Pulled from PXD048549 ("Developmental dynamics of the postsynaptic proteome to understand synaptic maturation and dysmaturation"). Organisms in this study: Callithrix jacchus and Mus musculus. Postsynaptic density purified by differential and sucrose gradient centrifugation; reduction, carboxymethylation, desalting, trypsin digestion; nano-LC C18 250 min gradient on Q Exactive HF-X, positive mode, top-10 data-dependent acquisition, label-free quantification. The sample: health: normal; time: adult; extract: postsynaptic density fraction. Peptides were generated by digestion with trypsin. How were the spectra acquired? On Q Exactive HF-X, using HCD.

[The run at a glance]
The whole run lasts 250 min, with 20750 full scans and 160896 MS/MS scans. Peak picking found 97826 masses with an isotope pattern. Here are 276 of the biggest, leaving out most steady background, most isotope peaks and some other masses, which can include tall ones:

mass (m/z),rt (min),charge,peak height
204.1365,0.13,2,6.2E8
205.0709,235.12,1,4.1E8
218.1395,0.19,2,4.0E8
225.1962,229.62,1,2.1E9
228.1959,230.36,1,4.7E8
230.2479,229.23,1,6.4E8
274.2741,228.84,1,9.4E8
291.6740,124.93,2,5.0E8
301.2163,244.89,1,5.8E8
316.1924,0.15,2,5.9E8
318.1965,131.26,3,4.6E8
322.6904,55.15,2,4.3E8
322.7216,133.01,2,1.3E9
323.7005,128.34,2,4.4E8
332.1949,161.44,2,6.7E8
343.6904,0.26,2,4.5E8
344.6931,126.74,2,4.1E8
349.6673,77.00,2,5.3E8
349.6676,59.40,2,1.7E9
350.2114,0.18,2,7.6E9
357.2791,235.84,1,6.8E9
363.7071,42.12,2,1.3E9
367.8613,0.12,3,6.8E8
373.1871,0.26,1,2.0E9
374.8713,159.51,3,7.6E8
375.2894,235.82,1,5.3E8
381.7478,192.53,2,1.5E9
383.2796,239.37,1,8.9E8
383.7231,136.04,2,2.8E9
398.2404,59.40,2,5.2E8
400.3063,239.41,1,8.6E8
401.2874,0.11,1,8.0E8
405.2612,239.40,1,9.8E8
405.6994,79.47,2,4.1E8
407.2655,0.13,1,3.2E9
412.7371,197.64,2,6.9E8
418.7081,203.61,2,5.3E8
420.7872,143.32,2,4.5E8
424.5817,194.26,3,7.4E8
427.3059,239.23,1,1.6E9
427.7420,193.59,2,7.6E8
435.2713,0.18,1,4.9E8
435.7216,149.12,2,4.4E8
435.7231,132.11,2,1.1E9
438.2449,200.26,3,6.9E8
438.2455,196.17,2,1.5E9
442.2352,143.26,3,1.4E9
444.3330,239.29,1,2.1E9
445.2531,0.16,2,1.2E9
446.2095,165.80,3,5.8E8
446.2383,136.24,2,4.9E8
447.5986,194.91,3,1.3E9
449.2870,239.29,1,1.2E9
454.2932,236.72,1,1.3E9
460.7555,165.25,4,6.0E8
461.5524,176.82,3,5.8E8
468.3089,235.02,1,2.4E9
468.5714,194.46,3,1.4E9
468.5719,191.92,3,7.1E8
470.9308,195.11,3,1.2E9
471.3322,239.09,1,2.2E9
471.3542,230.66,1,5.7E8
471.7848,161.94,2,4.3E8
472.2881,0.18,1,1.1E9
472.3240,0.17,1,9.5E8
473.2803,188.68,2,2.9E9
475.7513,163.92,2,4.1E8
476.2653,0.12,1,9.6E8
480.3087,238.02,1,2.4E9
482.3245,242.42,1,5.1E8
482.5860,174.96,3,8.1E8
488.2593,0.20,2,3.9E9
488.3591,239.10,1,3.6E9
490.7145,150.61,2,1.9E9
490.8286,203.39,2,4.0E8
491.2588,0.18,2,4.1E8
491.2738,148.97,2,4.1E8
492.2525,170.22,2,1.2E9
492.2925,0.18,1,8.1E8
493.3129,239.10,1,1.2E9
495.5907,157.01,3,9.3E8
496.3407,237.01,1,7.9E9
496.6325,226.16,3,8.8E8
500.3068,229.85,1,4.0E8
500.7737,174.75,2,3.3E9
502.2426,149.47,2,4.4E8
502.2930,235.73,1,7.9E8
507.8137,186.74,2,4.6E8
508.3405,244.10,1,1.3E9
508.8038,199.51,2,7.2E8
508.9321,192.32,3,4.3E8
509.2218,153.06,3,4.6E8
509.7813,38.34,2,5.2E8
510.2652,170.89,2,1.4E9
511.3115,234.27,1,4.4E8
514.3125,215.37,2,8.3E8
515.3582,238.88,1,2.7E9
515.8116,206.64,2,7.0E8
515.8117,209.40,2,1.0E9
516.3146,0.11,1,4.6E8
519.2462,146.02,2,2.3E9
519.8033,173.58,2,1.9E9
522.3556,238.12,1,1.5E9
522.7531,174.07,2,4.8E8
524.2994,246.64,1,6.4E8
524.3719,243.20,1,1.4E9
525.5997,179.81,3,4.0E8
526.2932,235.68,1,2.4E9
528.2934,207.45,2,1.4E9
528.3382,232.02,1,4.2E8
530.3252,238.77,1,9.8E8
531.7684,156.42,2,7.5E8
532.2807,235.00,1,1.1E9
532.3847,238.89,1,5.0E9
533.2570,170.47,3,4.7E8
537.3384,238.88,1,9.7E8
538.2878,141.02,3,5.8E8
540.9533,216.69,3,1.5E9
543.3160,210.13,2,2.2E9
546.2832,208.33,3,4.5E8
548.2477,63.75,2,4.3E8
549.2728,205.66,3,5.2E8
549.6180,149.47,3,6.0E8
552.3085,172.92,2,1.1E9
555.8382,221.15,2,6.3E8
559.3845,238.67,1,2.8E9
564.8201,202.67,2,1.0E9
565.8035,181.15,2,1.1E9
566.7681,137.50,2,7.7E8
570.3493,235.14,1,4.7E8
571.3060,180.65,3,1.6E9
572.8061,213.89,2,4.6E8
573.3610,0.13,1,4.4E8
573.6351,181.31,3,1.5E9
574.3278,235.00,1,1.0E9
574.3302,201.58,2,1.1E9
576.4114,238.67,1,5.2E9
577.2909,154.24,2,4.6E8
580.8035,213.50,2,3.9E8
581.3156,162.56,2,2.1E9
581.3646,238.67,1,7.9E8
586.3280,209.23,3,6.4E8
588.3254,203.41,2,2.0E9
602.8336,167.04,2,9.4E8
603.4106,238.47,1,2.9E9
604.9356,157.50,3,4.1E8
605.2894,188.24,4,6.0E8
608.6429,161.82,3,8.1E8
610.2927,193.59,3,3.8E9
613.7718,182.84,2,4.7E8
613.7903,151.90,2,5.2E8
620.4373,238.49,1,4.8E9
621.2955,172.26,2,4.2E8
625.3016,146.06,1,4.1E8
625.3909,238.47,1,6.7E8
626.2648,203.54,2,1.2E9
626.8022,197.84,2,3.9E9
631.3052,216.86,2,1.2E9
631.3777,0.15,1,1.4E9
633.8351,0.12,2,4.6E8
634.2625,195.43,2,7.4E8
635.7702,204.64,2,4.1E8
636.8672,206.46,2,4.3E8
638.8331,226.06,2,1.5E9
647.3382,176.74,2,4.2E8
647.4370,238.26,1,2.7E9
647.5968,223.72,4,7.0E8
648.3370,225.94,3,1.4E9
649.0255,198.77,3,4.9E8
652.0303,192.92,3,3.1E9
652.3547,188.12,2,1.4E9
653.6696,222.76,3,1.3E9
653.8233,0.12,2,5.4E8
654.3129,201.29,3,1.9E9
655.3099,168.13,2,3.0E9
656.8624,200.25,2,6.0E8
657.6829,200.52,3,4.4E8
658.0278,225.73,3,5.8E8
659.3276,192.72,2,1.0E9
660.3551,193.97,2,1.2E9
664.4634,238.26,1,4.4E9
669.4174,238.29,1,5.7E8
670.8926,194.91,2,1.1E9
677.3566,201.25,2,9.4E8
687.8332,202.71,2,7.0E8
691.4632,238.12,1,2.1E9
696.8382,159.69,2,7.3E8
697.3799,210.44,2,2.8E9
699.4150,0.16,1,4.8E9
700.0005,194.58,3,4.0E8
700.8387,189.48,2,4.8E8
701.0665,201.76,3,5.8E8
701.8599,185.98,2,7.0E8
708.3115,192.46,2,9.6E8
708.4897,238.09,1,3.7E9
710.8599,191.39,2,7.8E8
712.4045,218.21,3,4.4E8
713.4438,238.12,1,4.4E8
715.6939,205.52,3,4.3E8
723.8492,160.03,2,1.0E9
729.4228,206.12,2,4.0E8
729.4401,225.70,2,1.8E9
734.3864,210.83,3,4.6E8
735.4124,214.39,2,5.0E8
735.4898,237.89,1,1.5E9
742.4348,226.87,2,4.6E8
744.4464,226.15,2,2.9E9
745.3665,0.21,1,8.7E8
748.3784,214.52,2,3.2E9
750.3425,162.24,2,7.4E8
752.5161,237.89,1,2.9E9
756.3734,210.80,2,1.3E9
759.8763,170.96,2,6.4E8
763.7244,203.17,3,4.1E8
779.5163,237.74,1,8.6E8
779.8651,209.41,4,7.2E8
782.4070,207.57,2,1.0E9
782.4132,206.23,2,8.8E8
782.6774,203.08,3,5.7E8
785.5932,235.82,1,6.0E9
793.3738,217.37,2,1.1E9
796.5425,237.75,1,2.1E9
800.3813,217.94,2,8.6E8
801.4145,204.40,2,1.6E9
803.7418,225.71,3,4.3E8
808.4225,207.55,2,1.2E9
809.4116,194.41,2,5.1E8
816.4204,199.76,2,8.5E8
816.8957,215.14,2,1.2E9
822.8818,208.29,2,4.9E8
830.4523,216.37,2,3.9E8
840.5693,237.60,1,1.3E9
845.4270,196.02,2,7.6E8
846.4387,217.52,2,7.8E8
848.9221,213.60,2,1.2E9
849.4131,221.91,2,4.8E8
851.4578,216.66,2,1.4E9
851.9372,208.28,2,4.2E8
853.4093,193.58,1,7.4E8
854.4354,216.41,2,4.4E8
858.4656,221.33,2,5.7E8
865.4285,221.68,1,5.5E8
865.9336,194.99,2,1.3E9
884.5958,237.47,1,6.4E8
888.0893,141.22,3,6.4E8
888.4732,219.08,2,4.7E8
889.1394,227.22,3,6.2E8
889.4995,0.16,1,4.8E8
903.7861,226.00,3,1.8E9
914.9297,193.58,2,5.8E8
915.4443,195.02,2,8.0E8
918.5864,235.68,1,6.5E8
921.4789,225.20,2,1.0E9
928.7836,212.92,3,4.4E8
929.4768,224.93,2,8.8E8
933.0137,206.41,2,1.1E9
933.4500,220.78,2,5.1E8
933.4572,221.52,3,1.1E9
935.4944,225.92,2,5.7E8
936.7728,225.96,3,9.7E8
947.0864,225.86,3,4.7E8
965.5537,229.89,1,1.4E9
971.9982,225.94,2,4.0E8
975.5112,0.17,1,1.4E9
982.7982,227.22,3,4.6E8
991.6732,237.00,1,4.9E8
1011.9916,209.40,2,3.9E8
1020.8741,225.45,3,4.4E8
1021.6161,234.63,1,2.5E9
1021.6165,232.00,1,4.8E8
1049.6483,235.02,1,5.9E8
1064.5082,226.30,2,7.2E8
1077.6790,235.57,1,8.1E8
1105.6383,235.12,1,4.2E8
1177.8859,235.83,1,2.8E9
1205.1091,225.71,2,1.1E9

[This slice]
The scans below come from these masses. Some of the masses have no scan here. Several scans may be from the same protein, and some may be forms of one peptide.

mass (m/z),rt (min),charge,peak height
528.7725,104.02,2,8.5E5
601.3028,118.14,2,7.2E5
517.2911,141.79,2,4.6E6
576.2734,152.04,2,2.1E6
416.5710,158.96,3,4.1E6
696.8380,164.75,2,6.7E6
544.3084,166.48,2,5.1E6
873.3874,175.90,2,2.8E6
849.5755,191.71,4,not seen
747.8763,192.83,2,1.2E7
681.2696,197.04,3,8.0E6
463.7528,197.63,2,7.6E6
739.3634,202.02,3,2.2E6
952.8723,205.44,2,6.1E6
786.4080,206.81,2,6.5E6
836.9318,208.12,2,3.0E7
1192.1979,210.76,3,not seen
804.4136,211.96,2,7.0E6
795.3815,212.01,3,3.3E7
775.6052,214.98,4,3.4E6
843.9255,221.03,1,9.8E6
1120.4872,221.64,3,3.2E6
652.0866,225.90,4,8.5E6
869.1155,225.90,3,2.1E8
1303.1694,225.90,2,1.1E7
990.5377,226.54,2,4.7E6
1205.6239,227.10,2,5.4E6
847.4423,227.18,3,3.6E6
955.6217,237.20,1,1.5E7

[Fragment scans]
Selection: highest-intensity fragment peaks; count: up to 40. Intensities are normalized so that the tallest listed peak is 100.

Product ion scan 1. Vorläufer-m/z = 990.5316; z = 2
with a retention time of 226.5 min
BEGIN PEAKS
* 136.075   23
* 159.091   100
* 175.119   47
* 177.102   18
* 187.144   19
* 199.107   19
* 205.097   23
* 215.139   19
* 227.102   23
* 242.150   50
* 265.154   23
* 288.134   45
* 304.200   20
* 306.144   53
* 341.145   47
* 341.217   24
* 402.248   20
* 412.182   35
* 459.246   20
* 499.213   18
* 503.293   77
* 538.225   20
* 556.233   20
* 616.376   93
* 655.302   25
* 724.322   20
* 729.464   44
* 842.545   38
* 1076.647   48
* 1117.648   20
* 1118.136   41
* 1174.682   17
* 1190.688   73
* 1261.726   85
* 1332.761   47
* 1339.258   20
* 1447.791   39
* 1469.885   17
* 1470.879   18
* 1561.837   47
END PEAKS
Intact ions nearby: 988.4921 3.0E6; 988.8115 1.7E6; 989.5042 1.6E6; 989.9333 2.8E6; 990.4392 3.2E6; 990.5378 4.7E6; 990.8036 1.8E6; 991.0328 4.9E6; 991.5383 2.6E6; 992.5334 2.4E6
Peptide matches:
  GFTLNDAANSFLIITQVR | secure
Assigned peaks: 175.119 y1+ | 177.102 a2+ | 187.144 int. TL-CO | 205.097 b2+ | 215.139 int. TL | 288.134 b3-H2O+ | 306.144 b3+ | 402.248 y3+ | 503.293 y4+ | 616.376 y5+ | 729.464 y6+ | 842.545 y7+ | 1076.647 y9+ | 1190.688 y10+ | 1261.726 y11+ | 1332.761 y12+ | 1447.791 y13+ | 1561.837 y14+

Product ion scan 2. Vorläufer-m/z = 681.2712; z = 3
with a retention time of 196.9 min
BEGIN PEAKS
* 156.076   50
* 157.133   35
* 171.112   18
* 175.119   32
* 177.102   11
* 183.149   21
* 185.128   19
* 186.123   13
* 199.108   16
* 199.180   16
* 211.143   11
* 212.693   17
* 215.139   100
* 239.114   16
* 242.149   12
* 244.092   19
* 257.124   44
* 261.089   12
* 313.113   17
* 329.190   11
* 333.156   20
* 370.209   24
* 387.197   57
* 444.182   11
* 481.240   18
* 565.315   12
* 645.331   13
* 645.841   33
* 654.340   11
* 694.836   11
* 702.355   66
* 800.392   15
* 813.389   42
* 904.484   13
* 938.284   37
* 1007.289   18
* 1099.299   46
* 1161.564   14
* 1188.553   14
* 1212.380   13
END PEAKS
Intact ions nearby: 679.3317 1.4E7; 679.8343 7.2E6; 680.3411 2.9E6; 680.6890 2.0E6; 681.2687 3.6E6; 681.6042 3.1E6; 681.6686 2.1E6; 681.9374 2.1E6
Peptide matches:
  KEC(+58.01)ENC(+58.01)DC(+58.01)LQGFQLTH | secure
Assigned peaks: 156.076 y1+ | 239.114 y2-H2O+ | 257.124 y2+ | 333.156 int. QGF | 370.209 y3+ | 481.240 y4-NH3+ | 645.331 y5+ | 702.355 y6+ | 813.389 y7-NH3+ | 938.284 b7+ | 1099.299 b8+ | 1212.380 b9+

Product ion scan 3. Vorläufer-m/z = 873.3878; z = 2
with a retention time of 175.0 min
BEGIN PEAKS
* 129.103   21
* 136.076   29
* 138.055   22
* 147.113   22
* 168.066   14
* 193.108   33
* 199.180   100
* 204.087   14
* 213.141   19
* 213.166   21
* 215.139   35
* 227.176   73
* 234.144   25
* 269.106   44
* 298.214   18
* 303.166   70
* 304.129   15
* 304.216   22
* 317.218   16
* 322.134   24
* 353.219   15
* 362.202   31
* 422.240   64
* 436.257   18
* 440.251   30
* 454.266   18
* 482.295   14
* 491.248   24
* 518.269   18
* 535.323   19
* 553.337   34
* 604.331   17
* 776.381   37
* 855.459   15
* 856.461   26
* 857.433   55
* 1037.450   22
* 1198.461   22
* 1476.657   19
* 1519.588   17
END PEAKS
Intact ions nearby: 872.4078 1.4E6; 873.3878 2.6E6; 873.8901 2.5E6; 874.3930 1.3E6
Peptide matches:
  LIASYC(+58.01)NM(+15.99)GDIEGASK | secure
Assigned peaks: 129.103 y1-H2O+ | 136.076 imm(Y) | 147.113 y1+ | 199.180 a2+ | 227.176 b2+ | 234.144 y2+ | 298.214 b3+ | 362.202 y4+ | 491.248 y5+ | 604.331 y6+ | 776.381 y8+ | 1037.450 y10+ | 1198.461 y11+ | 1519.588 y14+

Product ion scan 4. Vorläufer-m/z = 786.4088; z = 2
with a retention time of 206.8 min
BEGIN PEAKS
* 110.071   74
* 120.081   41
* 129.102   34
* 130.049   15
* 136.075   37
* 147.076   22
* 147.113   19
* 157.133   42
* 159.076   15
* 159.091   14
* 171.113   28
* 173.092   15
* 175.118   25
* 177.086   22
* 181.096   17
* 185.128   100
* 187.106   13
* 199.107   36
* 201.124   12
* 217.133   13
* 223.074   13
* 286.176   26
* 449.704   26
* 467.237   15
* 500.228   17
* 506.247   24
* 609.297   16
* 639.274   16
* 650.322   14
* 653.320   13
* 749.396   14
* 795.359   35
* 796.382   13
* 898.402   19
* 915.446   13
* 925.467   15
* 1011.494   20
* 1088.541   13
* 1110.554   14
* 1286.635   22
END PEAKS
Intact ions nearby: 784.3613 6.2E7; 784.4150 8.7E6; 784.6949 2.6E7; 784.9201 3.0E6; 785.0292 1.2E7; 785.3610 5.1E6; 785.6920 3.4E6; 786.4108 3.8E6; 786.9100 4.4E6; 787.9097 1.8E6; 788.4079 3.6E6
Peptide matches:
  LATPTYGDLNHLVSA | favoured
Assigned peaks: 110.071 imm(H) | 136.075 imm(Y) | 157.133 a2+ | 159.076 y2-H2O+ | 177.086 y2+ | 185.128 b2+ | 286.176 b3+ | 925.467 y9+ | 1088.541 y10+ | 1286.635 y12+

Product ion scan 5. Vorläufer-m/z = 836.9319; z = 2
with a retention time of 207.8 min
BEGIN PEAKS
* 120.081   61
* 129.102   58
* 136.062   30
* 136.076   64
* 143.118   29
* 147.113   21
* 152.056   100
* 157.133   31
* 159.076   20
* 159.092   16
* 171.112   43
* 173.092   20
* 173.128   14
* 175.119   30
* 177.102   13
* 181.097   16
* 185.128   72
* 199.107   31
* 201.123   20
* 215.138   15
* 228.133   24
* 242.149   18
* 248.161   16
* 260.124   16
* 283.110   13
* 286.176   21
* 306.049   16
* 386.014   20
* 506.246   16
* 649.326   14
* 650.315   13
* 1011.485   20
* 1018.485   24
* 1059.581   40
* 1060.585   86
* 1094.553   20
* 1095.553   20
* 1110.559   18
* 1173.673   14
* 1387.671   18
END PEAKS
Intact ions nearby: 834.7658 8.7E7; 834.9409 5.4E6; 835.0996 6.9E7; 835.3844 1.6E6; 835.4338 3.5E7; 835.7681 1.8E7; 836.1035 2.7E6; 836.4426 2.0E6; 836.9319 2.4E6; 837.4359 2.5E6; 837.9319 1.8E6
Peptide matches:
  LATPTYGDLNHLVSAT | outside chance
Assigned peaks: 136.076 imm(Y) | 157.133 a2+ | 173.092 y2-H2O+ | 185.128 b2+ | 260.124 y3-H2O+ | 286.176 b3+ | 1387.671 y13+

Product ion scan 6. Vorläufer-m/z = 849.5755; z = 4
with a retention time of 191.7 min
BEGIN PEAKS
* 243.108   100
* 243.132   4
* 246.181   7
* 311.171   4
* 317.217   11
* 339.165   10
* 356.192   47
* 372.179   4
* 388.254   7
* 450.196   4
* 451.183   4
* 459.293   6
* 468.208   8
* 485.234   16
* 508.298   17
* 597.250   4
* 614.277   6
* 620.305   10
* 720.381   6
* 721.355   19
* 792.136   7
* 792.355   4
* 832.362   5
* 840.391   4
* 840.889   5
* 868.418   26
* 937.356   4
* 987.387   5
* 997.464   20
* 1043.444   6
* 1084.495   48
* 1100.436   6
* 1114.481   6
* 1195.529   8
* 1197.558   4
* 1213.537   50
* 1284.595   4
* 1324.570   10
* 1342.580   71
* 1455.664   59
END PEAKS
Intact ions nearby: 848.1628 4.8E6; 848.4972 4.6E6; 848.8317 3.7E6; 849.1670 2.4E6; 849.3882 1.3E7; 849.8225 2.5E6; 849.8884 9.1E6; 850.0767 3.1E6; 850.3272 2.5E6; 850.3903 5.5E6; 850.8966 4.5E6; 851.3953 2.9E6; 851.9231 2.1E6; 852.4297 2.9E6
Peptide matches:
  TTDAC(+58.01)EQLC(+58.01)DPETGEC(+58.01)SC(+58.01)HEGYAPDPVHR | uncertain
Assigned peaks: 508.298 y4+ | 720.381 y6+ | 987.387 y17++ | 1100.436 y19++
Further peaks fit a co-eluting peptide: NQLEESEFTC(+58.01)AAAVK (2+), giving 243.108 b2+ | 246.181 y2+ | 317.217 y3+ | 356.192 b3+ | 388.254 y4+ | 459.293 y5+ | 485.234 b4+ | 614.277 b5+ | 620.305 y6+ | 721.355 y7+ | 868.418 y8+ | 997.464 y9+ | 1084.495 y10+ | 1213.537 y11+ | 1342.580 y12+ | 1455.664 y13+

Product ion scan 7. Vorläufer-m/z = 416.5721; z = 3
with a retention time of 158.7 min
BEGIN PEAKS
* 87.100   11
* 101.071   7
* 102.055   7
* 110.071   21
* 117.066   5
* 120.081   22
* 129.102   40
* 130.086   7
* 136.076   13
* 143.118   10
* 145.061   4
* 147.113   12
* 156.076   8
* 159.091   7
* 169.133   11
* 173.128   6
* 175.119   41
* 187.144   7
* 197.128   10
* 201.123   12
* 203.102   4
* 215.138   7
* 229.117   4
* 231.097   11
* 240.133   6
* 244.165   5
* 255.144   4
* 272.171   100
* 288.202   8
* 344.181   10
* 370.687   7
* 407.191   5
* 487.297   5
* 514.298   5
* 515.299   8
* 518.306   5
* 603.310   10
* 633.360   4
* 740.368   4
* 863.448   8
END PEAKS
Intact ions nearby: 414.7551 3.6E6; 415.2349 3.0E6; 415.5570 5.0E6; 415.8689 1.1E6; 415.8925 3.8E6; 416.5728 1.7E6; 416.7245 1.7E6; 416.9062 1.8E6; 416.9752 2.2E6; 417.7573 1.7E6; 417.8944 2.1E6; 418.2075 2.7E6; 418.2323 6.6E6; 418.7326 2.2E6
Peptide matches:
  ITELLYKDPR | secure
Assigned peaks: 102.055 imm(E) | 136.076 imm(Y) | 175.119 y1+ | 187.144 a2+ | 197.128 b2-H2O+ | 203.102 int. TE-CO | 215.138 b2+ | 231.097 int. TE | 255.144 y2-NH3+ | 272.171 y2+ | 344.181 b3+ | 407.191 int. YKD

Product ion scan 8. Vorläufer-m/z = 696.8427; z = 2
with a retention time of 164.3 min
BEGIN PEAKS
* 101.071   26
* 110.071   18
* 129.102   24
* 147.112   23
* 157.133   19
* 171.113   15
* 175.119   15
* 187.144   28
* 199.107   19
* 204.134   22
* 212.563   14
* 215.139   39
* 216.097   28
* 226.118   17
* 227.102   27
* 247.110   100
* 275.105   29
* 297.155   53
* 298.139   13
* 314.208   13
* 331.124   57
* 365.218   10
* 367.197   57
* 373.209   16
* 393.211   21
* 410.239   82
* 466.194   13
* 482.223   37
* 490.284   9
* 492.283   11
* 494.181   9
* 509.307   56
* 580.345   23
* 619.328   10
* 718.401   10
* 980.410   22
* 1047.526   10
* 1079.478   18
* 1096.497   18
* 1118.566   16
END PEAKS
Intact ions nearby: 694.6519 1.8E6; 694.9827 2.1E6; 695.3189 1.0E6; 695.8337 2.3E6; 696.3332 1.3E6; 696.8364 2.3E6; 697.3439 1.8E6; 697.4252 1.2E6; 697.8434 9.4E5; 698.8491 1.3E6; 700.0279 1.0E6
Peptide matches:
  C(+58.01)IASNQVETLEK | probable
Assigned peaks: 101.071 imm(Q) | 129.102 y1-H2O+ | 147.112 y1+ | 247.110 a2+ | 275.105 b2+ | 490.284 y4+ | 619.328 y5+ | 718.401 y6+ | 1047.526 y9+ | 1118.566 y10+

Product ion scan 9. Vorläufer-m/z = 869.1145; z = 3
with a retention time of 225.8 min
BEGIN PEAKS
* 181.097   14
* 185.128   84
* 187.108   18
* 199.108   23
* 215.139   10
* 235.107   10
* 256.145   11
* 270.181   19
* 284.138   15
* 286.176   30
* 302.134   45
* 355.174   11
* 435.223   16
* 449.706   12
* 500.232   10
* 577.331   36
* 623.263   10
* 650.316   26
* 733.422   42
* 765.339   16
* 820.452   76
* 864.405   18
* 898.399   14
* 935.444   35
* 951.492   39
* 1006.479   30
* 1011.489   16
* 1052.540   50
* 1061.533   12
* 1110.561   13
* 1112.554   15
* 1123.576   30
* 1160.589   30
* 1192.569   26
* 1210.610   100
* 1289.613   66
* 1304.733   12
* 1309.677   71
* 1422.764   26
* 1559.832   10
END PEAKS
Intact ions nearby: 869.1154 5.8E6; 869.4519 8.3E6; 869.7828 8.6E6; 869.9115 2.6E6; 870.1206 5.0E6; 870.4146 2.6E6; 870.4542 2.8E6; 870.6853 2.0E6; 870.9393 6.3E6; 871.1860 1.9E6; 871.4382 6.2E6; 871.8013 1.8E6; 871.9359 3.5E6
Peptide matches:
  LATPTYGDLNHLVSATMSGVTTSLR | secure
Assigned peaks: 181.097 int. TP-H2O | 185.128 b2+ | 187.108 int. VS | 199.108 int. TP | 286.176 b3+ | 577.331 y5+ | 733.422 y7+ | 820.452 y8+ | 951.492 y9+ | 1052.540 y10+ | 1061.533 y20++ | 1123.576 y11+ | 1160.589 y22++ | 1210.610 y12+ | 1309.677 y13+ | 1422.764 y14+ | 1559.832 y15+

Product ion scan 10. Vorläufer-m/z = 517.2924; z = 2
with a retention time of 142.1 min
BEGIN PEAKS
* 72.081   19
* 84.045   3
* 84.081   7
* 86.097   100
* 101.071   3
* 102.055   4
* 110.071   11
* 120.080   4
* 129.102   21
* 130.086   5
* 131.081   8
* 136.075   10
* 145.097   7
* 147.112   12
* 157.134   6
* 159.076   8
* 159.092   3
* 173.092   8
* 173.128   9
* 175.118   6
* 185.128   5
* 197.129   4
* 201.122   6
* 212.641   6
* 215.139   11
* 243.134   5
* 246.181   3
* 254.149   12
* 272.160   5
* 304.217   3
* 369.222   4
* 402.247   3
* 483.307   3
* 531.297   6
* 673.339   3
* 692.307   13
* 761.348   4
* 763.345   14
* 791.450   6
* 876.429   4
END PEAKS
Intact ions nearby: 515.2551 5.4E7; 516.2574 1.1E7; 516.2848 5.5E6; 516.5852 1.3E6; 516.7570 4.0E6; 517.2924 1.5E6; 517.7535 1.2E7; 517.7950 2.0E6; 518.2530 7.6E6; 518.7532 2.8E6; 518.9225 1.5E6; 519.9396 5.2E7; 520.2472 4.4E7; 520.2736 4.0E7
Peptide matches:
  LESTIETLK | probable
Assigned peaks: 84.045 imm(E-H2O) | 84.081 imm(K-NH3) | 86.097 imm(L/I) | 102.055 imm(E) | 129.102 y1-H2O+ | 130.086 y1-NH3+ | 147.112 y1+ | 215.139 a2+ | 243.134 b2+ | 673.339 b6+ | 791.450 y7+
Further peaks fit a co-eluting peptide: ASLAC(+58.01)GPMVK (2+), giving 159.076 b2+ | 246.181 y2+ | 272.160 b3+ | 531.297 y5+ | 692.307 y6+ | 763.345 y7+ | 876.429 y8+

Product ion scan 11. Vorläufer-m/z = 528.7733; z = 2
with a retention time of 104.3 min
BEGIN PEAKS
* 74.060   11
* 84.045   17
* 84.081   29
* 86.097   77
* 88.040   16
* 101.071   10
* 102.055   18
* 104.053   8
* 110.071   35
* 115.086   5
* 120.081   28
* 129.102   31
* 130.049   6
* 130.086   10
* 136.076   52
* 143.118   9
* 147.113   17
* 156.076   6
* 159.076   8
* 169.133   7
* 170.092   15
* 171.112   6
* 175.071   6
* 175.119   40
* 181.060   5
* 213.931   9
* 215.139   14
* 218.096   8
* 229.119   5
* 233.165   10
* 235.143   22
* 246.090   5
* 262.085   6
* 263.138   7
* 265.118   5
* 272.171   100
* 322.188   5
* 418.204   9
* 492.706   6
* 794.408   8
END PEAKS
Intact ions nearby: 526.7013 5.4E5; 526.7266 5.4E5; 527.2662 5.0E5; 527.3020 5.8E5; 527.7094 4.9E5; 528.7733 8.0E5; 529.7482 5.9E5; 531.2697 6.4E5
Peptide matches: unidentified

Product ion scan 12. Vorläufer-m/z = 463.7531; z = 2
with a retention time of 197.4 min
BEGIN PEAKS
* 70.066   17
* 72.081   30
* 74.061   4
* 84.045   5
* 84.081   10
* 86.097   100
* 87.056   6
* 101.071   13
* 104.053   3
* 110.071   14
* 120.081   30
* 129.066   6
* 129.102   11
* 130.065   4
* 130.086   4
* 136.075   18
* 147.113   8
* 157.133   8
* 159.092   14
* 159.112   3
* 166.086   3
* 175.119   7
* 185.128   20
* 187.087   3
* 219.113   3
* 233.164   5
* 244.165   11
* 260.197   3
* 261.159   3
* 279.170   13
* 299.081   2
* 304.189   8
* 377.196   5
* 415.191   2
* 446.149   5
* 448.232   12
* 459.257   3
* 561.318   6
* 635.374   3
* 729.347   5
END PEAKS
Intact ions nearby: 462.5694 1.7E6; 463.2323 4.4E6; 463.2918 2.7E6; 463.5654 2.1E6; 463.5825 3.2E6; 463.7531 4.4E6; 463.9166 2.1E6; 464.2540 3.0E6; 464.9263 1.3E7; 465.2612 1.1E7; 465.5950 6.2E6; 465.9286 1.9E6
Peptide matches:
  GAYDIFLK | probable
Assigned peaks: 84.081 imm(K-NH3) | 86.097 imm(L/I) | 101.071 a2+ | 120.081 imm(F) | 129.066 b2+ | 129.102 y1-H2O+ | 130.086 y1-NH3+ | 136.075 imm(Y) | 147.113 y1+ | 233.164 int. IF-CO | 260.197 y2+ | 261.159 int. IF | 635.374 y5+

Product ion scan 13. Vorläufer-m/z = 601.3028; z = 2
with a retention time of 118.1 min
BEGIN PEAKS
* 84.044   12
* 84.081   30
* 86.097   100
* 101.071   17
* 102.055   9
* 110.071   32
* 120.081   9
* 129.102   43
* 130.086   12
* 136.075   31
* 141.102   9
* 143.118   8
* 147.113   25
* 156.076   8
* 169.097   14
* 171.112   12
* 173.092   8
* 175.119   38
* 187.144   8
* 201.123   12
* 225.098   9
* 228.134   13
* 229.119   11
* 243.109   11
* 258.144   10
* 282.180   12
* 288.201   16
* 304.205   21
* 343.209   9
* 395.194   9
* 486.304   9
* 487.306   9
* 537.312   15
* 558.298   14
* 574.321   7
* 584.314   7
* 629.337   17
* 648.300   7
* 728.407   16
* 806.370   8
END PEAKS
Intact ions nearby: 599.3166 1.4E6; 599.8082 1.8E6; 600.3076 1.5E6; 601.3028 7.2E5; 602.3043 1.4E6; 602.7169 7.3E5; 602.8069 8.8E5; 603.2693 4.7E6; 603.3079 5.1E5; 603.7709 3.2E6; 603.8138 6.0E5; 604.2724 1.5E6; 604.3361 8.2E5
Peptide matches:
  GDVENIEAVQK | uncertain
Assigned peaks: 84.044 imm(E-H2O) | 84.081 imm(K-NH3) | 86.097 imm(L/I) | 101.071 imm(Q) | 102.055 imm(E) | 129.102 y1-H2O+ | 130.086 y1-NH3+ | 147.113 y1+ | 258.144 y2-NH3+ | 574.321 y5+

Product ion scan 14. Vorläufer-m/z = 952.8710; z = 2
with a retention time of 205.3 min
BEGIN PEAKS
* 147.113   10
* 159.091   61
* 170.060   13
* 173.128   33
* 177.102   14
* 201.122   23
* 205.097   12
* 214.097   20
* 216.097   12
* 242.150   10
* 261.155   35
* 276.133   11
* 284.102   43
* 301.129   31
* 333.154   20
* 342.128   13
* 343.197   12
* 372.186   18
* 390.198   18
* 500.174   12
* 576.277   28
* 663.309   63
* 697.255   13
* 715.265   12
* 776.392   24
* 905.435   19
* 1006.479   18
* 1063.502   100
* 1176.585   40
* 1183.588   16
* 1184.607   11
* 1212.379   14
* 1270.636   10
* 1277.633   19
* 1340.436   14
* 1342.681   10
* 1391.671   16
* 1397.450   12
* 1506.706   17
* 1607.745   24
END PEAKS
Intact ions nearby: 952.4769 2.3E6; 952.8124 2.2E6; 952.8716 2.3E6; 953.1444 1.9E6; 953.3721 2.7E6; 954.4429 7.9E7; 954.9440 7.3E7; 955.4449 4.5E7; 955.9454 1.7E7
Peptide matches:
  KEC(+58.01)ENC(+58.01)DC(+58.01)LQGFQLT | uncertain
Assigned peaks: 343.197 y3-H2O+ | 1212.379 b9+ | 1340.436 b10+ | 1397.450 b11+

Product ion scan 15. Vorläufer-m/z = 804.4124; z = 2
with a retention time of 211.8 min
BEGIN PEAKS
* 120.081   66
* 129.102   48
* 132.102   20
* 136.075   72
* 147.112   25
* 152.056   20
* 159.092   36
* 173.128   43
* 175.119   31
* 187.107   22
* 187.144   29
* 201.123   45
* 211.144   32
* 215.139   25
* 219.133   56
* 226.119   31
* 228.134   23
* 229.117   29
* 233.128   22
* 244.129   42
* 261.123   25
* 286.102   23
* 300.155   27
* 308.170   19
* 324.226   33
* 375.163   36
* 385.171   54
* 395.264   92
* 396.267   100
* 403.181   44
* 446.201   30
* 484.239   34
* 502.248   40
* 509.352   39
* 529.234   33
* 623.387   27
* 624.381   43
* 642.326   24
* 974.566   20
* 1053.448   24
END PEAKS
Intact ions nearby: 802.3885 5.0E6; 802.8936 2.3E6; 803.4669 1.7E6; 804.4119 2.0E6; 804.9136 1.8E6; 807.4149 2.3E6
Peptide matches:
  VSDTVVEPYNATLSI | probable
Assigned peaks: 132.102 y1+ | 136.075 imm(Y) | 187.107 b2+ | 201.123 y2-H2O+ | 219.133 y2+ | 375.163 int. PYN | 385.171 b4-H2O+ | 403.181 b4+ | 446.201 int. PYNA | 484.239 b5-H2O+ | 502.248 b5+

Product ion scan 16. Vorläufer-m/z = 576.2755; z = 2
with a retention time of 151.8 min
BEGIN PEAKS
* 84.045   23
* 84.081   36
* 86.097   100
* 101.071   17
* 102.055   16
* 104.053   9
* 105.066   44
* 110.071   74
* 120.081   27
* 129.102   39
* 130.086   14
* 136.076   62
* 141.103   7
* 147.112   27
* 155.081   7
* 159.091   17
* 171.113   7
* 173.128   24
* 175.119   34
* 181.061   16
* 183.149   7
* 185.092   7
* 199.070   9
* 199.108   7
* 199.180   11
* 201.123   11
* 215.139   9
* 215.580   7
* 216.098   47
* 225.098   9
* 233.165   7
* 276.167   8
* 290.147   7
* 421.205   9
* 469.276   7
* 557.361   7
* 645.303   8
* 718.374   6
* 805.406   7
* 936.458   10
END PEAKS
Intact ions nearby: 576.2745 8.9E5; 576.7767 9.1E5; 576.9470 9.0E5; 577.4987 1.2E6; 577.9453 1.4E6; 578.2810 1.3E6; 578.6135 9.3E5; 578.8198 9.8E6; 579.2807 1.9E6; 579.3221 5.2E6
Peptide matches:
  SQMSC(+58.01)PLTVK | secure
Assigned peaks: 84.045 imm(Q-NH3) | 84.081 imm(K-NH3) | 86.097 imm(L/I) | 101.071 imm(Q) | 104.053 imm(M) | 129.102 y1-H2O+ | 130.086 y1-NH3+ | 147.112 y1+ | 199.070 b2-NH3+ | 216.098 b2+ | 557.361 y5+ | 718.374 y6+ | 805.406 y7+ | 936.458 y8+

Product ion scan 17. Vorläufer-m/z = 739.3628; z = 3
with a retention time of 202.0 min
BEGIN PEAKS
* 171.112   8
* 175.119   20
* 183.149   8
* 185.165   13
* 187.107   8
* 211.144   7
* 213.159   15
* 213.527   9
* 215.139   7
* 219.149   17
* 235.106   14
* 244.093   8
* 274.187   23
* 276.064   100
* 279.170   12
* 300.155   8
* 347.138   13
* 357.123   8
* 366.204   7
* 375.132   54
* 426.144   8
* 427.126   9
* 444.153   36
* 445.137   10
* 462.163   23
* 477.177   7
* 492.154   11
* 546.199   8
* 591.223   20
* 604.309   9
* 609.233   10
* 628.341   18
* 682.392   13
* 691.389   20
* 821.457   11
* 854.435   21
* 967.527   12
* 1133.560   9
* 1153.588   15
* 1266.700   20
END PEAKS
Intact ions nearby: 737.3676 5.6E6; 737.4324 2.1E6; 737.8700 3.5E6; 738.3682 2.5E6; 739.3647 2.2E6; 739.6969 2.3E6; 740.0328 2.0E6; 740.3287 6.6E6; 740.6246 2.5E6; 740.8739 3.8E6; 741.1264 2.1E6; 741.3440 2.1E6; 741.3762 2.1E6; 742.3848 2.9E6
Peptide matches:
  VFDNTC(+58.01)SSGGPGSNHALLLLR | uncertain
Assigned peaks: 175.119 y1+ | 219.149 a2+

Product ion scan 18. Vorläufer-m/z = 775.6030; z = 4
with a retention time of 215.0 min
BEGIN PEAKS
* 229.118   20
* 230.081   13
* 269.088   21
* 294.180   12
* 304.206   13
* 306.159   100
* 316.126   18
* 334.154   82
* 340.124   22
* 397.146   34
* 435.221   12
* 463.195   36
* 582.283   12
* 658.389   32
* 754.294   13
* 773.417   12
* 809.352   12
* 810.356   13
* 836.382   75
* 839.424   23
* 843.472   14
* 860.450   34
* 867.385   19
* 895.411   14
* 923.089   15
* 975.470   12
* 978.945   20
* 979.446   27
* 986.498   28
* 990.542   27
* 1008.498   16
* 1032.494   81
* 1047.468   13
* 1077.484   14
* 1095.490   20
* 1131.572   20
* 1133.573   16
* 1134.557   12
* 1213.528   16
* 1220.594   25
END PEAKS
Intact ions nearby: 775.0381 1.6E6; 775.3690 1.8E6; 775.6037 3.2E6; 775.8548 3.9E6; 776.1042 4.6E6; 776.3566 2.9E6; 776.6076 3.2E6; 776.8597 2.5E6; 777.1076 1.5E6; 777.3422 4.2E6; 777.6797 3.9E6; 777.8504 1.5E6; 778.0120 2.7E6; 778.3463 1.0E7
Peptide matches:
  FWEVISDEHGIDPSGNYVGDSDLQLER with a sodium ion in place of a proton (+21.982 Da) (unlocalised) | uncertain
Assigned peaks: 229.118 int. EV | 306.159 a2+ | 316.126 int. WE | 334.154 b2+ | 463.195 b3+ | 658.389 y5+ | 773.417 y6+ | 860.450 y7+ | 975.470 y8+ | 978.945 y18++ | 979.446 y18++ iso1 | 1032.494 y9+ | 1047.468 y19++ | 1131.572 y10+

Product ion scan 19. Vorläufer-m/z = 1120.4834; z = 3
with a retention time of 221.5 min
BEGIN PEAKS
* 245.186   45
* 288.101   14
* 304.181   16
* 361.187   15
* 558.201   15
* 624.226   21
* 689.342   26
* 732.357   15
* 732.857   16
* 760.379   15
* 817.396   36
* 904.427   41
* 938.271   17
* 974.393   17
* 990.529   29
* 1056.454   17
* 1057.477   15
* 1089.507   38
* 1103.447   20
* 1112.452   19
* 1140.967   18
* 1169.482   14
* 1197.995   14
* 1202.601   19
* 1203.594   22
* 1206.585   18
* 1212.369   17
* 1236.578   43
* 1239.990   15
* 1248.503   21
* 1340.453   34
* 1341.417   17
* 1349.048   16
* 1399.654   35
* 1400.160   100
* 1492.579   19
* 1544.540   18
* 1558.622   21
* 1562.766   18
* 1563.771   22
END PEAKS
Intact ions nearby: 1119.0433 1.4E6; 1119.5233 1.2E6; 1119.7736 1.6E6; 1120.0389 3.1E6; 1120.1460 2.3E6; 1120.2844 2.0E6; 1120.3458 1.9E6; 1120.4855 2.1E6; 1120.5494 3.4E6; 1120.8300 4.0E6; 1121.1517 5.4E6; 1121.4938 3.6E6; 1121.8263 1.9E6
Peptide matches:
  KEC(+58.01)ENC(+58.01)DC(+58.01)LQGFQLTHSLGGGTGSGM(+15.99)GTLLI | probable
Assigned peaks: 245.186 y2+ | 938.271 b7+ | 1103.447 b18-H2O++ | 1112.452 b18++ | 1140.967 b19++ | 1169.482 b20++ | 1197.995 b21++ | 1202.601 y24-H2O++ | 1212.369 b9+ | 1239.990 b22-NH3++ | 1248.503 b22++ | 1340.453 b10+ | 1349.048 b25++ | 1492.579 b28-H2O++ | 1544.540 b12+

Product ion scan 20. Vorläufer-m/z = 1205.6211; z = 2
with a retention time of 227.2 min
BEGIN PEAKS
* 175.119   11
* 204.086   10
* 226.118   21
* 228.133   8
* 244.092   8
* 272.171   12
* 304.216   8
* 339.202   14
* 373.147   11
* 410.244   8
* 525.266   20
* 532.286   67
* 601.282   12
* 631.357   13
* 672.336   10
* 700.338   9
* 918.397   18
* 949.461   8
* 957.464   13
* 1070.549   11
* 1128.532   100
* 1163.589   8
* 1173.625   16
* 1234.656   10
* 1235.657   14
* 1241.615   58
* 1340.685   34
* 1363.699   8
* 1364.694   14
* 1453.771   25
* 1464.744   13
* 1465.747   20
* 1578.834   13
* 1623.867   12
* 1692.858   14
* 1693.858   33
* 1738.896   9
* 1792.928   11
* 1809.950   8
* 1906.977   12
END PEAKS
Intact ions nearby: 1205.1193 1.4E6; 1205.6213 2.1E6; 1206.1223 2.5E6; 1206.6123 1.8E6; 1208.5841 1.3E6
Peptide matches:
  DFPQLADGLLVIPLPVEEQC(+58.01)R | probable
Assigned peaks: 175.119 y1+ | 226.118 int. PQ | 244.092 int. ADG | 339.202 int. PQL | 525.266 int. PQLAD | 672.336 b6+ | 918.397 y7+ | 957.464 b9+ | 1070.549 b10+ | 1128.532 y9+ | 1241.615 y10+ | 1340.685 y11+ | 1453.771 y12+ | 1623.867 y14+ | 1738.896 y15+ | 1809.950 y16+

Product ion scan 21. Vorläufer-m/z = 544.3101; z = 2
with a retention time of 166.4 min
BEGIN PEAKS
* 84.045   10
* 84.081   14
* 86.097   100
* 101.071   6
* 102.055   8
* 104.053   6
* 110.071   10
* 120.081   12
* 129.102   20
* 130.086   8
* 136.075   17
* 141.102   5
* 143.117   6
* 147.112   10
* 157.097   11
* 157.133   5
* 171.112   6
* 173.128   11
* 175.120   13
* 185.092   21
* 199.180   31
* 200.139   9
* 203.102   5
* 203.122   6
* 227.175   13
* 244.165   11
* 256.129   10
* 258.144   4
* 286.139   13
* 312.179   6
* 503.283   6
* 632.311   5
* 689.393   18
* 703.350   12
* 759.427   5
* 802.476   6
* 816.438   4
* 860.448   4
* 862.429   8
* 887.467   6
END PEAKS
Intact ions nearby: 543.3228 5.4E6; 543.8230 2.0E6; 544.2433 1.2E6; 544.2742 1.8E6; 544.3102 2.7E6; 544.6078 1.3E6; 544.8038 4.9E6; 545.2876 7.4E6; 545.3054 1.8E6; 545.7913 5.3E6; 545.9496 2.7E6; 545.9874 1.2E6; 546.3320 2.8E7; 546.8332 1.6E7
Peptide matches:
  TSPLSLQSVR | uncertain
Assigned peaks: 84.045 imm(Q-NH3) | 86.097 imm(L/I) | 101.071 imm(Q) | 175.120 y1+ | 258.144 a3+ | 286.139 b3+ | 689.393 y6+ | 802.476 y7+

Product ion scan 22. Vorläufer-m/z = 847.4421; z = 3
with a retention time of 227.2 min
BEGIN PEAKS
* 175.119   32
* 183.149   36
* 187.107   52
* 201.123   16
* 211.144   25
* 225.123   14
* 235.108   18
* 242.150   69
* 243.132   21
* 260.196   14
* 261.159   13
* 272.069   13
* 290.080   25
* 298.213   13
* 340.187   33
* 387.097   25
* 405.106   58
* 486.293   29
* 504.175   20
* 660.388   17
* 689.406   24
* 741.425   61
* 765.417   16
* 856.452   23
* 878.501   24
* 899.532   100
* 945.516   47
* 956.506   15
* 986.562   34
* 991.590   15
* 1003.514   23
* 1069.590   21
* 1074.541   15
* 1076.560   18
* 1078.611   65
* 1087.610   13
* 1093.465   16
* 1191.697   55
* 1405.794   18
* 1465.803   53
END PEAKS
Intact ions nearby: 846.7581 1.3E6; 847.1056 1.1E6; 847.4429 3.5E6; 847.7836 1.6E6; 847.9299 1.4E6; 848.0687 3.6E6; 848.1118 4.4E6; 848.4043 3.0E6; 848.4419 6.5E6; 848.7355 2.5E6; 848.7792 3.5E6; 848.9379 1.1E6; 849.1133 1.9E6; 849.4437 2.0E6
Peptide matches:
  GNLDYVLSFLESNTSPLSLQSVR with an M+1 precursor | uncertain
Assigned peaks: 175.119 y1+ | 899.532 y8+ | 986.562 y9+ | 1087.610 y10+

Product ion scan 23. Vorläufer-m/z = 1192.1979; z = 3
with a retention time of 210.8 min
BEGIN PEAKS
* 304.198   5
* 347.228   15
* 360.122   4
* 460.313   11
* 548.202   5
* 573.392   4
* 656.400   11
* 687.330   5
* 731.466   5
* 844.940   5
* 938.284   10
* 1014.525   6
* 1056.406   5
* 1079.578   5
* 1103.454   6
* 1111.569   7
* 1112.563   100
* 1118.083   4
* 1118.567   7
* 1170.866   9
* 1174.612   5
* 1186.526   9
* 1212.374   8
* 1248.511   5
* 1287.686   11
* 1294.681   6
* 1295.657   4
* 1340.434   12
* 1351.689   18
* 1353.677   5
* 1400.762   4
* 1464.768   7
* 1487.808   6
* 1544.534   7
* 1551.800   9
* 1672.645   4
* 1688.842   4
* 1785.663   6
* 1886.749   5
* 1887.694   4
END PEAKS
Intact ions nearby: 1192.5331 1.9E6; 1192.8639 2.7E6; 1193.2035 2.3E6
Relative to scan 19, this peptide measures about 215.14 Da heavier. Recurring here: that scan's b7+, b9+, b10+, b12+ and b22++.
Peptide matches:
  KEC(+58.01)ENC(+58.01)DC(+58.01)LQGFQLTHSLGGGTGSGM(+15.99)GTLLISK | secure
Assigned peaks: 347.228 y3+ | 460.313 y4+ | 548.202 b4+ | 573.392 y5+ | 731.466 y7+ | 844.940 y18++ | 938.284 b7+ | 1079.578 y11+ | 1103.454 b18-H2O++ | 1118.083 y23++ | 1170.866 prec-CH4SO+++ | 1186.526 prec-NH3+++ | 1212.374 b9+ | 1248.511 b22++ | 1287.686 y15-CH4SO+ | 1294.681 y14+ | 1340.434 b10+ | 1351.689 y15+ | 1464.768 y16+ | 1487.808 y17-CH4SO+ | 1544.534 b12+ | 1551.800 y17+ | 1688.842 y18+ | 1785.663 b14+ | 1886.749 b15+

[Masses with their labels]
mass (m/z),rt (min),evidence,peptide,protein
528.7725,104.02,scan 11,unassigned,-
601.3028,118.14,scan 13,GDVENIEAVQK (uncertain),"LRPPRC, if the peptide is right"
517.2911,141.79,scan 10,LESTIETLK,LRPPRC
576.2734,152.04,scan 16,SQMSC(+58.01)PLTVK,ASTN2
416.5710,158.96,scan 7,ITELLYKDPR,LRPPRC
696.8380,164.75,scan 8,C(+58.01)IASNQVETLEK,LRPPRC
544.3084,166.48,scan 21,TSPLSLQSVR (uncertain),"LRPPRC, if the peptide is right"
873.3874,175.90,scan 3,LIASYC(+58.01)NM(+15.99)GDIEGASK,LRPPRC
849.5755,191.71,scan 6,TTDAC(+58.01)EQLC(+58.01)DPETGEC(+58.01)SC(+58.01)HEGYAPDPVHR (uncertain),"ASTN2, if the peptide is right"
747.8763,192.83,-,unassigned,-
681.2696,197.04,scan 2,KEC(+58.01)ENC(+58.01)DC(+58.01)LQGFQLTH,Tubb3
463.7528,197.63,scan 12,GAYDIFLK,LRPPRC
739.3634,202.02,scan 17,VFDNTC(+58.01)SSGGPGSNHALLLLR (uncertain),"LRPPRC, if the peptide is right"
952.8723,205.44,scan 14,KEC(+58.01)ENC(+58.01)DC(+58.01)LQGFQLT (uncertain),"Tubb3, if the peptide is right"
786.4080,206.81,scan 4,LATPTYGDLNHLVSA (uncertain),"Tubb3, if the peptide is right"
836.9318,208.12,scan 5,LATPTYGDLNHLVSAT (only a guess),"Tubb3, if the peptide is right"
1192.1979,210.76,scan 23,KEC(+58.01)ENC(+58.01)DC(+58.01)LQGFQLTHSLGGGTGSGM(+15.99)GTLLISK,Tubb3
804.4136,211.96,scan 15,VSDTVVEPYNATLSI,Tubb3
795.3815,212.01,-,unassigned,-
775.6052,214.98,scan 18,FWEVISDEHGIDPSGNYVGDSDLQLER with a sodium ion in place of a proton (+21.982 Da) (unlocalised) (only a guess),"Tubb3, if the peptide is right"
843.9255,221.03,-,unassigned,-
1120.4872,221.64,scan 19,KEC(+58.01)ENC(+58.01)DC(+58.01)LQGFQLTHSLGGGTGSGM(+15.99)GTLLI,Tubb3
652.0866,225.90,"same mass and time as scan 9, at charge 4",LATPTYGDLNHLVSATMSGVTTSLR,Tubb3
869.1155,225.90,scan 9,LATPTYGDLNHLVSATMSGVTTSLR,Tubb3
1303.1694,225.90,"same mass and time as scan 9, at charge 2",LATPTYGDLNHLVSATMSGVTTSLR,Tubb3
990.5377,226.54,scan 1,GFTLNDAANSFLIITQVR,LRPPRC
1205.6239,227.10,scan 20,DFPQLADGLLVIPLPVEEQC(+58.01)R,ASTN2
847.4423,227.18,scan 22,GNLDYVLSFLESNTSPLSLQSVR with an M+1 precursor (uncertain),"LRPPRC, if the peptide is right"
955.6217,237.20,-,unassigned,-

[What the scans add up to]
- Scans 1, 3, 7, 8, 10 and 12: 6 peptides of Leucine-rich PPR motif-containing protein, mitochondrial (LRPPRC, F6X7P6). These scans cover residues 203-218, 563-572, 667-675, 933-944, 1057-1064 and 1106-1123 of its 1401 residues. Scans 13, 17, 21 and 22 may belong here too.
- Scans 2, 9, 15, 19 and 23: 5 peptides of Tubulin beta-3 chain (Tubb3, Q9ERD7, Mus musculus). These scans cover residues 122-154, 175-189 and 217-241 of its 450 residues. Scans 4, 5, 14 and 18 may belong here too.
- Scans 16 and 20: 2 peptides of Astrotactin-2 (ASTN2, F6WG56). These scans cover residues 451-460 and 804-824 of its 1348 residues. Scan 6 may belong here too.